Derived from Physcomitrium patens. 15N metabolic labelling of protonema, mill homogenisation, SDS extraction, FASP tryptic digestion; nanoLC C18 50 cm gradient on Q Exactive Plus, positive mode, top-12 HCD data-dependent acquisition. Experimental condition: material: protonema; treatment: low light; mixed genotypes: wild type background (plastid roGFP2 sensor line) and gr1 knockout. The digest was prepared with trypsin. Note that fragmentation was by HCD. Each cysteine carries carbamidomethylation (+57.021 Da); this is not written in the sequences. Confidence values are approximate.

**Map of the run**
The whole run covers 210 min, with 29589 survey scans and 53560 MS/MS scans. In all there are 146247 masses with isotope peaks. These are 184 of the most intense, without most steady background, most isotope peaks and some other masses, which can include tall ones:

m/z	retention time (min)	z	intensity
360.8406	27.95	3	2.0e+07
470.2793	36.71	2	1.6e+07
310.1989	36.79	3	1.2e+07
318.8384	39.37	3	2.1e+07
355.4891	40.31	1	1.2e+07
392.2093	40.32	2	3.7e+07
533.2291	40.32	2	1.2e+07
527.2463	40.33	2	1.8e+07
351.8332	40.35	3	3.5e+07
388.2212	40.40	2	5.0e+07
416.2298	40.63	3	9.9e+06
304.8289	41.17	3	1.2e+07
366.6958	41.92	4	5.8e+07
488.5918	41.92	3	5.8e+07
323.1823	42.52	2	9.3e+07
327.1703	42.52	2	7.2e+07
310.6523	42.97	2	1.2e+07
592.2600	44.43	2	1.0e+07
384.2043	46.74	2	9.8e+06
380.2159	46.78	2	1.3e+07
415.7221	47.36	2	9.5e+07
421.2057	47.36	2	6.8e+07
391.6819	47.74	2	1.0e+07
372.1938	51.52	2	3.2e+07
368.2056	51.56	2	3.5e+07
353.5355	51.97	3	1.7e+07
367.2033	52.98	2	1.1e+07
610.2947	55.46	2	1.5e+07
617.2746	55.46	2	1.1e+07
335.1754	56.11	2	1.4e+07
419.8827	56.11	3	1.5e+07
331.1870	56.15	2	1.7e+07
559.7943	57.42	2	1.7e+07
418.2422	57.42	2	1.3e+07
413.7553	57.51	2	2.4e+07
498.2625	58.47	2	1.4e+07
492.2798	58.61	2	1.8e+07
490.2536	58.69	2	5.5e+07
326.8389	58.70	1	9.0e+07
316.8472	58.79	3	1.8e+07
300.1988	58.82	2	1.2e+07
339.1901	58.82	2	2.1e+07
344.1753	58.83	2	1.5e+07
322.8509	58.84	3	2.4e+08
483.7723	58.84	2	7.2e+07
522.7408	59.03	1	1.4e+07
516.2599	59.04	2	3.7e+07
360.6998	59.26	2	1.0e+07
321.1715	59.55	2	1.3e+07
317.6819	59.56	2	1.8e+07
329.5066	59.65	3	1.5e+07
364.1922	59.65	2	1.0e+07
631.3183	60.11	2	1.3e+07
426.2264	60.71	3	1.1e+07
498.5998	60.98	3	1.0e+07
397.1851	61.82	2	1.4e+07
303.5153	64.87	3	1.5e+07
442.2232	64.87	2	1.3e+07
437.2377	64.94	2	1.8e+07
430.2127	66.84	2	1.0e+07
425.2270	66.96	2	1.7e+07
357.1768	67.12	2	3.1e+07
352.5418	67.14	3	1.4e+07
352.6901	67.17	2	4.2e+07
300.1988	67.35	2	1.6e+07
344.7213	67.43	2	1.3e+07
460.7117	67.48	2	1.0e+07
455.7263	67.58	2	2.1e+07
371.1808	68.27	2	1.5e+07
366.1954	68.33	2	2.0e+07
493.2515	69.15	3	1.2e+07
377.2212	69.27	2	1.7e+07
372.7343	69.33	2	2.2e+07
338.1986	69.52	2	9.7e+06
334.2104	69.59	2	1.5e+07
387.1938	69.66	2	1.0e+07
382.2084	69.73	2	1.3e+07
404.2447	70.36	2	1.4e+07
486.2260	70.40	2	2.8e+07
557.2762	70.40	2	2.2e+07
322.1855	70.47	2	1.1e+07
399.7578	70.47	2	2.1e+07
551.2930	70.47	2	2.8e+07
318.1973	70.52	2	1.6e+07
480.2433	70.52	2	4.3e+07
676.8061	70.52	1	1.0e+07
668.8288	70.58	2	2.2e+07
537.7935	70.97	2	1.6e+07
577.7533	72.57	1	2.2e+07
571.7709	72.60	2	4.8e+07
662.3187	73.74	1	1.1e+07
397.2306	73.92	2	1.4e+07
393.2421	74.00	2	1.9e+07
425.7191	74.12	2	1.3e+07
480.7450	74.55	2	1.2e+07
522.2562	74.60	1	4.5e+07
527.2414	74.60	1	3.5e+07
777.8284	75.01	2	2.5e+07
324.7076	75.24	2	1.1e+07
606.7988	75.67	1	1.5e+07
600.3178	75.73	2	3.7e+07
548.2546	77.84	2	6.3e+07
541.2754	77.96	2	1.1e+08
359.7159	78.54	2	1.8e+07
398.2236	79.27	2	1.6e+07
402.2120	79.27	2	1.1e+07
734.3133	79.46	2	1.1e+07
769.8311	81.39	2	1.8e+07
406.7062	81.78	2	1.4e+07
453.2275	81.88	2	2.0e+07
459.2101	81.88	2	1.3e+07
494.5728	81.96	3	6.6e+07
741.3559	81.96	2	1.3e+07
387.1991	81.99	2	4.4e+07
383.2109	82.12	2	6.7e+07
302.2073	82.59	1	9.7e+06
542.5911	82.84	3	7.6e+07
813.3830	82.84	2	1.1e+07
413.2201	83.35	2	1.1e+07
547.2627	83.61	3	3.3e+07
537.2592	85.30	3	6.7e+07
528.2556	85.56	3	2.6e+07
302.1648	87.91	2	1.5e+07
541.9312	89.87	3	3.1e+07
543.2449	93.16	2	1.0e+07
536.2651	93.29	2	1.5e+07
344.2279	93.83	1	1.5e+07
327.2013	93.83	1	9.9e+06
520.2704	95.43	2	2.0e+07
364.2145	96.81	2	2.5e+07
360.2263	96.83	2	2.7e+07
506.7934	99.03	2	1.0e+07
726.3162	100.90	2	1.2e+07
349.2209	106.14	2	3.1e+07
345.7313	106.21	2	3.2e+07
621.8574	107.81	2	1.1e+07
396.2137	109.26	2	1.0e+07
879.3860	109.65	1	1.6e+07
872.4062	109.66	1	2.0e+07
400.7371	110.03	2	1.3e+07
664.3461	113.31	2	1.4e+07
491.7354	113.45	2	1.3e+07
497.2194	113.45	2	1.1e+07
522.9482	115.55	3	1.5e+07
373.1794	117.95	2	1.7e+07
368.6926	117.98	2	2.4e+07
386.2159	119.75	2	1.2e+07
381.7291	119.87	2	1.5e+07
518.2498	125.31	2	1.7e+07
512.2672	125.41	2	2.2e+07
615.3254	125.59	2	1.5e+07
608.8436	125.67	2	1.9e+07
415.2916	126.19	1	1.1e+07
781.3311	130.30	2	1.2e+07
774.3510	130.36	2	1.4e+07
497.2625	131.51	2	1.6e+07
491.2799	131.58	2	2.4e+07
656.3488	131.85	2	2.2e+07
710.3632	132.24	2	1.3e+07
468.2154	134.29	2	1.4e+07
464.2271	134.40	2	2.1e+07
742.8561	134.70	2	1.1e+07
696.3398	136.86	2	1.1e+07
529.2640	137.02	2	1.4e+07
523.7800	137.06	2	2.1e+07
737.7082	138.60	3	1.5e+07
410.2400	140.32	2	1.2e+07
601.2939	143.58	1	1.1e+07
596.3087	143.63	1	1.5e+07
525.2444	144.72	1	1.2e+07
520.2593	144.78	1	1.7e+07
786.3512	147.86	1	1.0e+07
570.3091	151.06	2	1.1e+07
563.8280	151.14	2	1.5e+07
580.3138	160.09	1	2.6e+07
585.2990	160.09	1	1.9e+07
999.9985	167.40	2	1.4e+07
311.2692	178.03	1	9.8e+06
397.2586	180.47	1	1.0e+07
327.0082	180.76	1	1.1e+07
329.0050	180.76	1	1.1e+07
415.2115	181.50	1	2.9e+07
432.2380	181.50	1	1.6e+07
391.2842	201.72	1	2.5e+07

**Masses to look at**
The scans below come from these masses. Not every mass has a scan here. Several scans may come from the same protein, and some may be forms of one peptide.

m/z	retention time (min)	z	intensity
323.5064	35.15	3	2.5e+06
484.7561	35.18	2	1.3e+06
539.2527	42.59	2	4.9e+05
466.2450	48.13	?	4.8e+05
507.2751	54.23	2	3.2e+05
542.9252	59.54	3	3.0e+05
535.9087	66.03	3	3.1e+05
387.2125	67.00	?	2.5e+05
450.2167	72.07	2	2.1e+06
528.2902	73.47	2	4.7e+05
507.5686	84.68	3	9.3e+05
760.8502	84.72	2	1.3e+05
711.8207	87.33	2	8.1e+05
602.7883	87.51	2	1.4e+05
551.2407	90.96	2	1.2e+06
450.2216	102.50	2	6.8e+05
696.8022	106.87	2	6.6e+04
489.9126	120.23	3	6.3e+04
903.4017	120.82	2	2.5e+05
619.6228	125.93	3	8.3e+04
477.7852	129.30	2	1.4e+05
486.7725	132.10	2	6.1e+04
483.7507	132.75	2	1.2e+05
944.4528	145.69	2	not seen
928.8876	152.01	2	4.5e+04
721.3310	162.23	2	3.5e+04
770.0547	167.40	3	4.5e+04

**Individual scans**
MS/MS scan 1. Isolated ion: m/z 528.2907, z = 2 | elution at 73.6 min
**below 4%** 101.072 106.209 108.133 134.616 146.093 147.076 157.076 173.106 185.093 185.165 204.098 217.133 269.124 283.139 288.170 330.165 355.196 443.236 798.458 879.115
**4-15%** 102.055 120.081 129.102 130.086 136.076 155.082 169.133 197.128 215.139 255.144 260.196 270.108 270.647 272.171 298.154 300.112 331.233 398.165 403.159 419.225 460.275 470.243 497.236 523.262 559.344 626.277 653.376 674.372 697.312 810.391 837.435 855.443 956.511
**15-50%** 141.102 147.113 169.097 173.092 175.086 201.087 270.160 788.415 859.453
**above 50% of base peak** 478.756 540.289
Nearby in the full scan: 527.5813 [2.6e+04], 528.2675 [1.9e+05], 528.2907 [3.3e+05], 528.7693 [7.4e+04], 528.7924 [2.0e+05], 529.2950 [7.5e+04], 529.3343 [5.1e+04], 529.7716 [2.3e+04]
Peak assignments:
- 102.055: E immonium
- 129.102: y1-18
- 130.086: y1-17
- 147.113: y1
- 169.133: a2
- 197.128: b2
- 260.196: y2
- 283.139: PAN internal
- 331.233: y3
- 398.165: PAND internal
- 460.275: y4
- 470.243: y9-17(2+)
- 478.756: y9(2+)
- 497.236: b5
- 559.344: y5
- 626.277: PANDVE internal
- 674.372: y6
- 788.415: y7
- 859.453: y8
- 956.511: y9
First choice: VPANDVEALK - 99%
Source protein: Guanosine nucleotide diphosphate dissociation inhibitor (LOC112274546, A9SJS2)

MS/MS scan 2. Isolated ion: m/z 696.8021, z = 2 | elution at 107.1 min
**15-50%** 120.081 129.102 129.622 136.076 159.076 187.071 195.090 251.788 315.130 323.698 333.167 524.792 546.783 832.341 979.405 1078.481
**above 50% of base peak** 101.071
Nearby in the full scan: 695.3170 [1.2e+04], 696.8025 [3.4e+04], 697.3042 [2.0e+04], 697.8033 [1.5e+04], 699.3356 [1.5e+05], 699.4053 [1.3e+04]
Peak assignments:
- 101.071: Q immonium
- 120.081: F immonium
- 129.102: y1-18
- 136.076: Y immonium
- 159.076: a2
- 187.071: b2
- 315.130: b3
- 832.341: y6
- 979.405: y7
- 1078.481: y8
First choice: GEQVFYDYEDK - 90%
Source protein: Serine hydroxymethyltransferase (LOC112289599, A0A2K1L9Z2)

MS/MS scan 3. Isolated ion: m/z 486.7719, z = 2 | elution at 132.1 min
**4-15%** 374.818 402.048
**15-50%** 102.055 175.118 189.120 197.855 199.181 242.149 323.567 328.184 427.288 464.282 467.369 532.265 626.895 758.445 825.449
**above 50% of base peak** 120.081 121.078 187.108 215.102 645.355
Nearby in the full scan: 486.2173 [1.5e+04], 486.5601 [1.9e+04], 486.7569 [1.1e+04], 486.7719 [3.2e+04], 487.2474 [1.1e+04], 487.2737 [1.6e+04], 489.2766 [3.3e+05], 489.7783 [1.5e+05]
Peak assignments:
- 102.055: E immonium
- 175.118: y1
- 187.108: a2
- 215.102: b2
- 328.184: b3
- 532.265: y4
- 645.355: y5
- 758.445: y6
First choice: DVLLEIDR - 99%
Source protein: Methyltransferase (LOC112280962, A9S2J8)

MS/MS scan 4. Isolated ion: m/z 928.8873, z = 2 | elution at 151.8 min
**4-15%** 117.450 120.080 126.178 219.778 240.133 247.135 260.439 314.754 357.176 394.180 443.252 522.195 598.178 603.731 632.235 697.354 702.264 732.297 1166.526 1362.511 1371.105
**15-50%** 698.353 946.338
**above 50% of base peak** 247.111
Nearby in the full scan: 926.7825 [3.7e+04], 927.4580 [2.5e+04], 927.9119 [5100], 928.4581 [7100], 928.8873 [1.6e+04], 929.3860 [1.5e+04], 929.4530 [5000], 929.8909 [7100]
Peak assignments:
- 120.080: F immonium
- 247.111: y2
- 394.180: y3
- 522.195: b8(2+)
- 603.731: b9(2+)
- 632.235: b10(2+)
- 702.264: b5
- 732.297: b12(2+)
- 946.338: b7
First choice: FQHCEEDPYGVTFPM - 99%
Source protein: GDSL-like lipase (gdslll, Q4A3V3)

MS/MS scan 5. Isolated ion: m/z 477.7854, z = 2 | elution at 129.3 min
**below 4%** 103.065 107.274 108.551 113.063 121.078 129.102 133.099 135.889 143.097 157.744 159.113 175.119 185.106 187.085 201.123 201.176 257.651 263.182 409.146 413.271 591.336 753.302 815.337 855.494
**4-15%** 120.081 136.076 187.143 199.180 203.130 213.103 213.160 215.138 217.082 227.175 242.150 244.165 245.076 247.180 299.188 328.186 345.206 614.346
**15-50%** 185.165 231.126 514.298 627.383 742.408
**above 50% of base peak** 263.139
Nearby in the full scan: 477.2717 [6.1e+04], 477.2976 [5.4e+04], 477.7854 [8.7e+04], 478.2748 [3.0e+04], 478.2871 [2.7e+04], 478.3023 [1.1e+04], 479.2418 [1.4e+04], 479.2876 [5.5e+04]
Peak assignments:
- 175.119: y1
- 185.165: a2
- 213.160: b2
- 257.651: y4(2+)
- 328.186: b3
- 514.298: y4
- 627.383: y5
- 742.408: y6
- 855.494: y7
First choice: VLDLPLER - 99%
Source protein: Bet v I/Major latex protein domain-containing protein (LOC112294218, A0A2K1J3H8)

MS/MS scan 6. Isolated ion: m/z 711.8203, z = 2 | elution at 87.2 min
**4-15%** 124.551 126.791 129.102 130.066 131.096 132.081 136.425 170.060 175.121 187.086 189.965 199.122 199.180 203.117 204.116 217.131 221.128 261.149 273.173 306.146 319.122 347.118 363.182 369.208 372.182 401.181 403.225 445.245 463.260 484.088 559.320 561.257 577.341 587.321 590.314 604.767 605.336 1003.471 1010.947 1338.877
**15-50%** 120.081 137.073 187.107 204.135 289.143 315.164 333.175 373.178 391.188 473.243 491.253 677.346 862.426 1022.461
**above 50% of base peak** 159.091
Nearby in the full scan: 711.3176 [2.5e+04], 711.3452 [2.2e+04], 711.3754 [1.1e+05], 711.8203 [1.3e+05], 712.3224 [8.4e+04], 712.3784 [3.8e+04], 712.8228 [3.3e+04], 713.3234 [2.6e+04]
Peak assignments:
- 129.102: y1-18
- 159.091: W immonium
- 187.107: a2
- 204.135: y2
- 315.164: y3-18
- 333.175: y3
- 401.181: b3
- 590.314: y6
- 604.767: y11(2+)
- 677.346: y7
- 862.426: y9
- 1022.461: y10
First choice: DVWCGQSGTVEGK - 99%
Source protein: GDSL-like lipase (gdslll, Q4A3V3)

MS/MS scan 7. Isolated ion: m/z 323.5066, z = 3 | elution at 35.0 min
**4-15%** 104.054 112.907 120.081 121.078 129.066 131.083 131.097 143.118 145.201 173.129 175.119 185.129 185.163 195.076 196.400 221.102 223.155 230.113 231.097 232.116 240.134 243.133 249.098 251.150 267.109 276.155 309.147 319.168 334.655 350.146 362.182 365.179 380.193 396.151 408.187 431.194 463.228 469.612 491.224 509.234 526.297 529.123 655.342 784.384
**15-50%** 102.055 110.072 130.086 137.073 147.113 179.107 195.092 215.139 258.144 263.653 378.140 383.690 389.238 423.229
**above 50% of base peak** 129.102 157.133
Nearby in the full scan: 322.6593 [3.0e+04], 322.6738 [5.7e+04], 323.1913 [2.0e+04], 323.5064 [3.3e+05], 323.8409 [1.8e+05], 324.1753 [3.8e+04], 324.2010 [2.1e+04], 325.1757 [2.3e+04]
Peak assignments:
- 102.055: E immonium
- 110.072: H immonium
- 129.102: y1-18
- 130.086: y1-17
- 147.113: y1
- 157.133: a2
- 185.129: b2
- 215.139: IE-28 internal
- 223.155: HI-28 internal
- 243.133: IE internal
- 249.098: EH-18 internal
- 251.150: HI internal
- 258.144: y2-18
- 263.653: y4(2+)
- 267.109: EH internal
- 276.155: y2
- 319.168: y5-18(2+)
- 362.182: EHI-18 internal
- 378.140: EEH-18 internal
- 380.193: EHI internal
- 383.690: y6-18(2+)
- 389.238: y3
- 396.151: EEH internal
- 509.234: IEEH internal
- 526.297: y4
- 655.342: y5
- 784.384: y6
First choice: AIEEHIEK - 99%
Source protein: GDSL-like lipase (gdslll, Q4A3V3)

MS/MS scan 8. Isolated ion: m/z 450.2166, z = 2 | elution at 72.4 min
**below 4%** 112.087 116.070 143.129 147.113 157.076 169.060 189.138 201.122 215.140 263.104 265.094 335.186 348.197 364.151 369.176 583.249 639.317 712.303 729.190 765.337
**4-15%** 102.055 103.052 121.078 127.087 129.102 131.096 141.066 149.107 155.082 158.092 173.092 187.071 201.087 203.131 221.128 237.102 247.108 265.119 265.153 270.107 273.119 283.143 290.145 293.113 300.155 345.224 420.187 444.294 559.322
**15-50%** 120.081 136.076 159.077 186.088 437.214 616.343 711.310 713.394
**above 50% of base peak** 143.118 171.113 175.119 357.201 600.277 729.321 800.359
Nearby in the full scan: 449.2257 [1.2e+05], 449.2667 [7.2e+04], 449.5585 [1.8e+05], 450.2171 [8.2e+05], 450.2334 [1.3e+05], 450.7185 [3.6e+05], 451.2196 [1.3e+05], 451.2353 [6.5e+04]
Peak assignments:
- 102.055: E immonium
- 112.087: R-17 immonium
- 120.081: F immonium
- 136.076: Y immonium
- 143.118: a2
- 158.092: y1-17
- 171.113: b2
- 173.092: AE-28 internal
- 175.119: y1
- 201.087: AE internal
- 263.104: FD internal
- 265.119: EY-28 internal
- 273.119: y2-17
- 290.145: y2
- 293.113: EY internal
- 300.155: b3
- 364.151: AEY internal
- 420.187: y3-17
- 437.214: y3
- 583.249: y4-17
- 600.277: y4
- 711.310: y5-18
- 729.321: y5
- 800.359: y6
First choice: VAEYFDR - 99%
Source protein: Serine hydroxymethyltransferase (LOC112289599, A0A2K1L9Z2)
Probable second peptide in the scan: DAPGDVGLR, 2+, precursor 450.23. Ions: b2 187.071, y3 345.224, y4 444.294, y5 559.322, y6 616.343, y7 713.394

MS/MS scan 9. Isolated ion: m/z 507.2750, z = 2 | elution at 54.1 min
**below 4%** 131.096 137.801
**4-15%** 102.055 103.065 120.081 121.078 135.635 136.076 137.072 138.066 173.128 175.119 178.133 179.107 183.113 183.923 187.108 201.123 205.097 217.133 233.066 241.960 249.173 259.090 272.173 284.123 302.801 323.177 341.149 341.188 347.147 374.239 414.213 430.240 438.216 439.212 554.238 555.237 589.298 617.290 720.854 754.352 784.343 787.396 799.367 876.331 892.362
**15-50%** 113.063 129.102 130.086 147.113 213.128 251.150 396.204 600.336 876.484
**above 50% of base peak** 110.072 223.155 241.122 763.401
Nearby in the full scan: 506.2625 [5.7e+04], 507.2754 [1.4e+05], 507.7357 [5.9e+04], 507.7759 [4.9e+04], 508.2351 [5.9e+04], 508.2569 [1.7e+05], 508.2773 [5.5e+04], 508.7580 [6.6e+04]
Peak assignments:
- 102.055: E immonium
- 110.072: H immonium
- 129.102: y1-18
- 130.086: y1-17
- 136.076: Y immonium
- 147.113: y1
- 179.107: y4-17(2+)
- 223.155: a2
- 251.150: b2
- 284.123: PEG internal
- 341.149: PEGG internal
- 374.239: y4
- 396.204: b3-18
- 414.213: b3
- 600.336: y6
- 754.352: b7
- 763.401: y7
- 876.484: y8
First choice: HIYPEGGLK - 99%
Source protein: GDSL-like lipase (gdslll, Q4A3V3)

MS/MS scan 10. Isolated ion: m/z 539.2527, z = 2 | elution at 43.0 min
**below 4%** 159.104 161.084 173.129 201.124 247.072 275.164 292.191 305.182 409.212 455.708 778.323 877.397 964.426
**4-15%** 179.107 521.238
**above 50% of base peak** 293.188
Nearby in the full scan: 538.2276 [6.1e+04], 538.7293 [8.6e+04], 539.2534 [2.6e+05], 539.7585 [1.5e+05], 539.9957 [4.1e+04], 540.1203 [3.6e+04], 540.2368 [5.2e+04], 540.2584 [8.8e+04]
Peak assignments:
- 173.129: a2
- 201.124: b2
- 305.182: y3
- 778.323: y7
- 877.397: y8
- 964.426: y9
First choice: ISVDNEDGTK - 90%
Source protein: rRNA 2'-O-methyltransferase fibrillarin (LOC112282975, A9TM73)

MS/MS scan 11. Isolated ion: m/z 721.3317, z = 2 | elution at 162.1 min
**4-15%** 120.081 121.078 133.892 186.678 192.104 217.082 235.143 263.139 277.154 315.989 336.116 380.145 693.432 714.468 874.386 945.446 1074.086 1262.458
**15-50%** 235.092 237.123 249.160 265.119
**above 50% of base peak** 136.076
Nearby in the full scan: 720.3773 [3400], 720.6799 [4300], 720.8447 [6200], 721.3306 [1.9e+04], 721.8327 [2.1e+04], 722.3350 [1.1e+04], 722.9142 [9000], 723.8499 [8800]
Peak assignments:
- 136.076: Y immonium
- 217.082: y2-18
- 235.092: y2
- 235.143: VY-28 internal
- 237.123: YT-28 internal
- 249.160: a2
- 263.139: VY internal
- 265.119: YT internal
- 277.154: b2
- 380.145: y3-18
- 874.386: b7
- 945.446: b8
First choice: LYYGDVYAVYTD - 85%
Source protein: GDSL-like lipase (gdslll, Q4A3V3)

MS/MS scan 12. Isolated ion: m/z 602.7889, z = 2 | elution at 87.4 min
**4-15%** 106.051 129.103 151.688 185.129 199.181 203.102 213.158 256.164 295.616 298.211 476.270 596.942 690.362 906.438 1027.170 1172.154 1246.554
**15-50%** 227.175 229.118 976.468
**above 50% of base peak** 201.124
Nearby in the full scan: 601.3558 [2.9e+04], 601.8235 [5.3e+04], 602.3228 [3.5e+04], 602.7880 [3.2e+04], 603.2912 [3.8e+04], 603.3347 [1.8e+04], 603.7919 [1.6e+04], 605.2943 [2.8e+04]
Peak assignments:
- 129.103: y1-18
- 201.124: a2
- 229.118: b2
- 476.270: y4
- 690.362: y6
- 976.468: y9
First choice: DIDGNDVELSK - 90%
Source protein: Glutathione peroxidase (LOC112280871, A0A7I4DL31)

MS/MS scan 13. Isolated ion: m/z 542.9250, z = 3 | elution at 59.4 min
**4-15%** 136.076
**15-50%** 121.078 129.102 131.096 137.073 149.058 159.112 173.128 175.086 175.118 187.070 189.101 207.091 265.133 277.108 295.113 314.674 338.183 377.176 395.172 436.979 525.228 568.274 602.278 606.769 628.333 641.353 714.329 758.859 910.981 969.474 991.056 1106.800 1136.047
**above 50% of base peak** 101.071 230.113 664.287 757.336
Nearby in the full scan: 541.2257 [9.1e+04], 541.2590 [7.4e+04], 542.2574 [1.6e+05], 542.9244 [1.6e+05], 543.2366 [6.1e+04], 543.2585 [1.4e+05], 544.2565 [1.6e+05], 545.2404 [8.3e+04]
Peak assignments:
- 136.076: Y immonium
- 173.128: a2
- 175.118: y1
- 338.183: y2
- 568.274: y4
- 606.769: y10(2+)
- 664.287: y11(2+)
- 757.336: y13(2+)
- 969.474: y8
First choice: ISVDNEDGTKTEYR - 99%
Source protein: rRNA 2'-O-methyltransferase fibrillarin (LOC112282975, A9TM73)

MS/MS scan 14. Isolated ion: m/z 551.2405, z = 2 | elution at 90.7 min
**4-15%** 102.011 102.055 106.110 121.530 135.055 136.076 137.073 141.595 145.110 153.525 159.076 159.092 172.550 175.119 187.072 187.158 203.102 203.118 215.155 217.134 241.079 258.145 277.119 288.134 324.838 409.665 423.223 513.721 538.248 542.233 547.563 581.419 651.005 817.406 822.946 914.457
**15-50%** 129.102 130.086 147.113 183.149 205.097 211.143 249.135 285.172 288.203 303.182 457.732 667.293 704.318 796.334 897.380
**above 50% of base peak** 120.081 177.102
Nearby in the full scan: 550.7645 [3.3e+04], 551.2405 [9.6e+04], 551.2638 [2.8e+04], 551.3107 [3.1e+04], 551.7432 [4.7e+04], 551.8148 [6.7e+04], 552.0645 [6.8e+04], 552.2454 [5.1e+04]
Peak assignments:
- 102.055: E immonium
- 120.081: F immonium
- 129.102: y1-18
- 130.086: y1-17
- 147.113: y1
- 177.102: a2
- 205.097: b2
- 258.145: y2-18
- 277.119: FE internal
- 288.134: b3-18
- 423.223: y3
- 513.721: y8-18(2+)
- 538.248: y4
- 542.233: precursor-18(2+)
- 667.293: y5
- 796.334: y6
- 897.380: y7
First choice: GFTEEDFEK - 99%
Source protein: Serine hydroxymethyltransferase (LOC112289599, A0A2K1L9Z2)

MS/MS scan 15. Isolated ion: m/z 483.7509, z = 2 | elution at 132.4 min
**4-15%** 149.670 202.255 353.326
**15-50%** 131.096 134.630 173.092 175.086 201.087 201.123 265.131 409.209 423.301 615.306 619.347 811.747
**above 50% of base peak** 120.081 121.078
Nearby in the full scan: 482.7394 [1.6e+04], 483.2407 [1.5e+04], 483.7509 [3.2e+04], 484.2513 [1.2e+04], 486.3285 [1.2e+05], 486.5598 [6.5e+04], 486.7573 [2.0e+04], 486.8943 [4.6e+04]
Peak assignments:
- 120.081: F immonium
- 173.092: a2
- 201.087: b2
- 409.209: y3
- 619.347: y5
First choice: AEFPIFDK - 90%
Source protein: Glutathione peroxidase (LOC112280871, A0A7I4DL31)

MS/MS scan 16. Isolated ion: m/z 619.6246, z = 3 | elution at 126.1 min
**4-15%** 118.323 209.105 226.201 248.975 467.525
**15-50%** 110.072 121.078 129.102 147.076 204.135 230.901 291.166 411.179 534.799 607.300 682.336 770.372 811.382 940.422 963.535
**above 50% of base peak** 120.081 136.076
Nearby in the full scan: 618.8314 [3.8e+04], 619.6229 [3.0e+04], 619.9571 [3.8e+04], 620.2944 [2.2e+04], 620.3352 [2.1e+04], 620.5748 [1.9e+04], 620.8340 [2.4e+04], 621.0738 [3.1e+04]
Peak assignments:
- 110.072: H immonium
- 120.081: F immonium
- 129.102: y1-18
- 136.076: Y immonium
- 204.135: y2
- 209.105: HA internal
- 291.166: y3
- 411.179: b4
- 607.300: b6
- 682.336: y6
- 770.372: b7
- 811.382: y7
- 940.422: y8
First choice: AMHAPVYFEEYEVSGK - 99%
Source protein: Isopropylmalate dehydrogenase-like domain-containing protein (LOC112286085, A0A2K1K7V9)

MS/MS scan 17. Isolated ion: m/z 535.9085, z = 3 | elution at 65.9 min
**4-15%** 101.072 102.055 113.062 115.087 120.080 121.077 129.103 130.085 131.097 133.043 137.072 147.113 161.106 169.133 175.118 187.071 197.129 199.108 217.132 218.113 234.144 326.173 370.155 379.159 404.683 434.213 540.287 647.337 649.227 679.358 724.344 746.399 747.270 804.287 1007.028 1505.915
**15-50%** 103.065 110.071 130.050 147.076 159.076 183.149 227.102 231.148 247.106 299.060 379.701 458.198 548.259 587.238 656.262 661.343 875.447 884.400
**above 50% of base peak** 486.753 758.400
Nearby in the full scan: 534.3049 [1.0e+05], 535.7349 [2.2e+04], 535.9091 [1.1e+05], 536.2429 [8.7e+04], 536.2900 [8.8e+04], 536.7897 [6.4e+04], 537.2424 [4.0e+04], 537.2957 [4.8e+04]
Peak assignments:
- 102.055: E immonium
- 133.043: C(cam) immonium
- 175.118: y1
- 379.701: y6(2+)
- 434.213: y3
- 458.198: b4
- 548.259: y4
- 587.238: b5
- 661.343: y5
- 747.270: b6
- 758.400: y6
First choice: ARDDECTPINVCR - 99%
Source protein: Peptidase C1A papain C-terminal domain-containing protein (LOC112282901, A0A2K1KJT1)

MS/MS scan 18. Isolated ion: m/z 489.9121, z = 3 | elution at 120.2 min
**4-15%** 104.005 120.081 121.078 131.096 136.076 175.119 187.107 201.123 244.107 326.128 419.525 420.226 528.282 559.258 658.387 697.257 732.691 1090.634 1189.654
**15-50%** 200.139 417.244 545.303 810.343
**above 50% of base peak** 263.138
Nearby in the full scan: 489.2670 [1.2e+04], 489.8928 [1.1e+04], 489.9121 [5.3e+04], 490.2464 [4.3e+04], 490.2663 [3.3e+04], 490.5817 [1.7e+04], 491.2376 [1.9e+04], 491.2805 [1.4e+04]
Peak assignments:
- 175.119: y1
- 417.244: y3
- 528.282: y4-17
- 545.303: y4
- 658.387: y5
- 697.257: b5
- 810.343: b6
First choice: WHEDELIQIER - 99%
Source protein: Phospholipase D (LOC112291313, A0A2K1JHA5)

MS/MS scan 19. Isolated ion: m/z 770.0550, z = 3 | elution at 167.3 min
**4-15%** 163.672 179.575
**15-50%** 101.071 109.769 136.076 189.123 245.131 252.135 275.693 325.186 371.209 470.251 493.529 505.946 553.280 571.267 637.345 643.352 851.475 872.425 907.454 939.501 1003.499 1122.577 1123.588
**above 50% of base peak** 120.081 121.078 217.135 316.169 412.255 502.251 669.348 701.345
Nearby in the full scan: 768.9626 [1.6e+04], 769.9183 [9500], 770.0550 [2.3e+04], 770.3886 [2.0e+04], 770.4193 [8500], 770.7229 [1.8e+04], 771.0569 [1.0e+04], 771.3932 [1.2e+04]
Peak assignments:
- 120.081: F immonium
- 136.076: Y immonium
- 217.135: a2
- 245.131: b2
- 252.135: PPG internal
- 316.169: b3
- 412.255: y4
- 470.251: y9-64(2+)
- 502.251: y9(2+)
- 643.352: b6
- 669.348: y13-64(2+)
- 701.345: y13(2+)
- 907.454: b8
- 939.501: y9-64
- 1003.499: y9
First choice: MLAVVEYTPPGFPSM[Oxidation]LM[Oxidation]PPAK - 90%
Source protein: GDSL-like lipase (gdslll, Q4A3V3)

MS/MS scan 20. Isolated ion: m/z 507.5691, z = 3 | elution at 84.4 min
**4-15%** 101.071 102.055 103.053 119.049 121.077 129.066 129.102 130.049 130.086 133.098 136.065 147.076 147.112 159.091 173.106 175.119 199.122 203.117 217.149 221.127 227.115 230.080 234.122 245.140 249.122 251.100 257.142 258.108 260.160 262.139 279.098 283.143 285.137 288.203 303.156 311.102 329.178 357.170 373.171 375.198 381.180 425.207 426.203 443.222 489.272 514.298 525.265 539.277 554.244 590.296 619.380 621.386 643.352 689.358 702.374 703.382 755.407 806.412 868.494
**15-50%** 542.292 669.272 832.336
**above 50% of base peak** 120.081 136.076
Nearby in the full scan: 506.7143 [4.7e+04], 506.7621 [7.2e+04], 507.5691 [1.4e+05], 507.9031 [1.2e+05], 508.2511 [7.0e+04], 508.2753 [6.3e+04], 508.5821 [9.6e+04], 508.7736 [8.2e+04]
Peak assignments:
- 101.071: Q immonium
- 102.055: E immonium
- 120.081: F immonium
- 129.102: y1-18
- 130.086: y1-17
- 136.076: Y immonium
- 147.112: y1
- 251.100: YD-28 internal
- 258.108: EQ internal
- 262.139: y2
- 279.098: YD internal
- 373.171: y3-18
- 443.222: b4
- 514.298: a5
- 525.265: b5-17
- 542.292: b5
- 554.244: y4
- 669.272: y5
- 689.358: b6
- 832.336: y6
First choice: KGEQVFYDYEDK - 99%
Source protein: Serine hydroxymethyltransferase (LOC112289599, A0A2K1L9Z2)

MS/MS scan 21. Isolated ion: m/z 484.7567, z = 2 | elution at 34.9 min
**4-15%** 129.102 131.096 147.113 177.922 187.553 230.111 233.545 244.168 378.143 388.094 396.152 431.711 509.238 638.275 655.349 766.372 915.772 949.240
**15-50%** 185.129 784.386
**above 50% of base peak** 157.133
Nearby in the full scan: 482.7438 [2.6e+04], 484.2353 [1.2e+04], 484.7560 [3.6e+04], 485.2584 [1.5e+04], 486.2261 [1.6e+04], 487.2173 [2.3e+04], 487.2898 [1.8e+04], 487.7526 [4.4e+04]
Same neutral mass as scan 7, in a different charge state and at about the same time. Shared peaks include that scan's b2, y1, y5 and y6.
Peak assignments:
- 129.102: y1-18
- 147.113: y1
- 157.133: a2
- 185.129: b2
- 378.143: EEH-18 internal
- 396.152: EEH internal
- 509.238: IEEH internal
- 655.349: y5
- 766.372: y6-18
- 784.386: y6
First choice: AIEEHIEK - 90%
Source protein: GDSL-like lipase (gdslll, Q4A3V3)

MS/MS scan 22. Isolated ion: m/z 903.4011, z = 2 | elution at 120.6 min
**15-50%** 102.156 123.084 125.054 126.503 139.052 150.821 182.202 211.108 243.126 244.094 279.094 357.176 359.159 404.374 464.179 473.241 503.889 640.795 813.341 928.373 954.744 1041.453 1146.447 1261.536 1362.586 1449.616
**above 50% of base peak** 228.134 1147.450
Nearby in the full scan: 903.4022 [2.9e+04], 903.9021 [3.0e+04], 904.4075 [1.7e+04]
Peak assignments:
- 211.108: b2-17
- 228.134: b2
- 244.094: NE internal
- 279.094: DY internal
- 357.176: b3
- 813.341: y6
- 928.373: y7
- 1041.453: y8
- 1261.536: y10
- 1362.586: y11
- 1449.616: y12
First choice: LNESTGYIDYDQMEK - 99%
Source protein: Serine hydroxymethyltransferase (LOC112289599, A0A2K1L9Z2)

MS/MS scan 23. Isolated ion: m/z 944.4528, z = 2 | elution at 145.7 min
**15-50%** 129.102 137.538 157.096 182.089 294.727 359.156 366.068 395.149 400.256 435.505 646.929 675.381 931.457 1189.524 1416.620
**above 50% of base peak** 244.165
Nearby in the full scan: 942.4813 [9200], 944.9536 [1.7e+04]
Peak assignments:
- 129.102: a2
- 157.096: b2
- 244.165: y2
- 359.156: b4
- 400.256: y4
- 931.457: y8
- 1189.524: y10
First choice: GVDSLNIEENCAWGVPK - 90%
Source protein: Peptidase C1A papain C-terminal domain-containing protein (LOC112282901, A0A2K1KJT1)

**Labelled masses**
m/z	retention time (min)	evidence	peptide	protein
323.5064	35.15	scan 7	AIEEHIEK	gdslll
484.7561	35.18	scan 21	AIEEHIEK	gdslll
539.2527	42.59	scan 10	ISVDNEDGTK	rRNA 2'-O-methyltransferase fibrillarin (A9TM73)
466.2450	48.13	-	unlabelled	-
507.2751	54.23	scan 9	HIYPEGGLK	gdslll
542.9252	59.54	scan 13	ISVDNEDGTKTEYR	rRNA 2'-O-methyltransferase fibrillarin (A9TM73)
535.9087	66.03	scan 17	ARDDECTPINVCR	Peptidase C1A papain C-terminal domain-containing protein (A0A2K1KJT1)
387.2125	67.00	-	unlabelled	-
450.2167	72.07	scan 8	VAEYFDR	Serine hydroxymethyltransferase (A0A2K1L9Z2)
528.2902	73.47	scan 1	VPANDVEALK	Guanosine nucleotide diphosphate dissociation inhibitor (A9SJS2)
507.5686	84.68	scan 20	KGEQVFYDYEDK	Serine hydroxymethyltransferase (A0A2K1L9Z2)
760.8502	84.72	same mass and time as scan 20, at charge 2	KGEQVFYDYEDK	Serine hydroxymethyltransferase (A0A2K1L9Z2)
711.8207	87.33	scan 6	DVWCGQSGTVEGK	gdslll
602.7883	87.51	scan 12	DIDGNDVELSK	Glutathione peroxidase (A0A7I4DL31)
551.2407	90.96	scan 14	GFTEEDFEK	Serine hydroxymethyltransferase (A0A2K1L9Z2)
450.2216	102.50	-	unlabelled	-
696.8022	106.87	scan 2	GEQVFYDYEDK	Serine hydroxymethyltransferase (A0A2K1L9Z2)
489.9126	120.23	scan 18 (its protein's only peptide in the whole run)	WHEDELIQIER	Phospholipase D (A0A2K1JHA5) (rests on one peptide)
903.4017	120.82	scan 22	LNESTGYIDYDQMEK	Serine hydroxymethyltransferase (A0A2K1L9Z2)
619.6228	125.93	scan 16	AMHAPVYFEEYEVSGK	Isopropylmalate dehydrogenase-like domain-containing protein (A0A2K1K7V9)
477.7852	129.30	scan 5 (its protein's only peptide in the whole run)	VLDLPLER	Bet v I/Major latex protein domain-containing protein (A0A2K1J3H8) (rests on one peptide)
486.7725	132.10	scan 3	DVLLEIDR	Methyltransferase (A9S2J8)
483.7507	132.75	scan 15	AEFPIFDK	Glutathione peroxidase (A0A7I4DL31)
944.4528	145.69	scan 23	GVDSLNIEENCAWGVPK	Peptidase C1A papain C-terminal domain-containing protein (A0A2K1KJT1)
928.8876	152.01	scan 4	FQHCEEDPYGVTFPM	gdslll
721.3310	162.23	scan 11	LYYGDVYAVYTD	gdslll
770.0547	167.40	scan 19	MLAVVEYTPPGFPSM[Oxidation]LM[Oxidation]PPAK	gdslll

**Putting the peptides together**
- Scans 2, 8, 14, 20 and 22: 5 peptides of Serine hydroxymethyltransferase (LOC112289599, A0A2K1L9Z2). These scans cover residues 210-224, 315-326 and 447-462 of its 523 residues.
- Scans 4, 6, 7, 9, 11, 19 and 21: 6 peptides of GDSL-like lipase (gdslll, Q4A3V3). These scans cover residues 55-69, 212-240, 303-314, 343-355 and 395-403 of its 415 residues.
- Scans 10 and 13: 2 peptides of rRNA 2'-O-methyltransferase fibrillarin (LOC112282975, A9TM73). These scans cover residues 116-129 of its 319 residues.
- Scans 12 and 15: 2 peptides of Glutathione peroxidase (LOC112280871, A0A7I4DL31). These scans cover residues 96-106 and 174-181 of its 257 residues.
- Scans 17 and 23: 2 peptides of Peptidase C1A papain C-terminal domain-containing protein (LOC112282901, A0A2K1KJT1). These scans cover residues 198-210 and 319-335 of its 338 residues.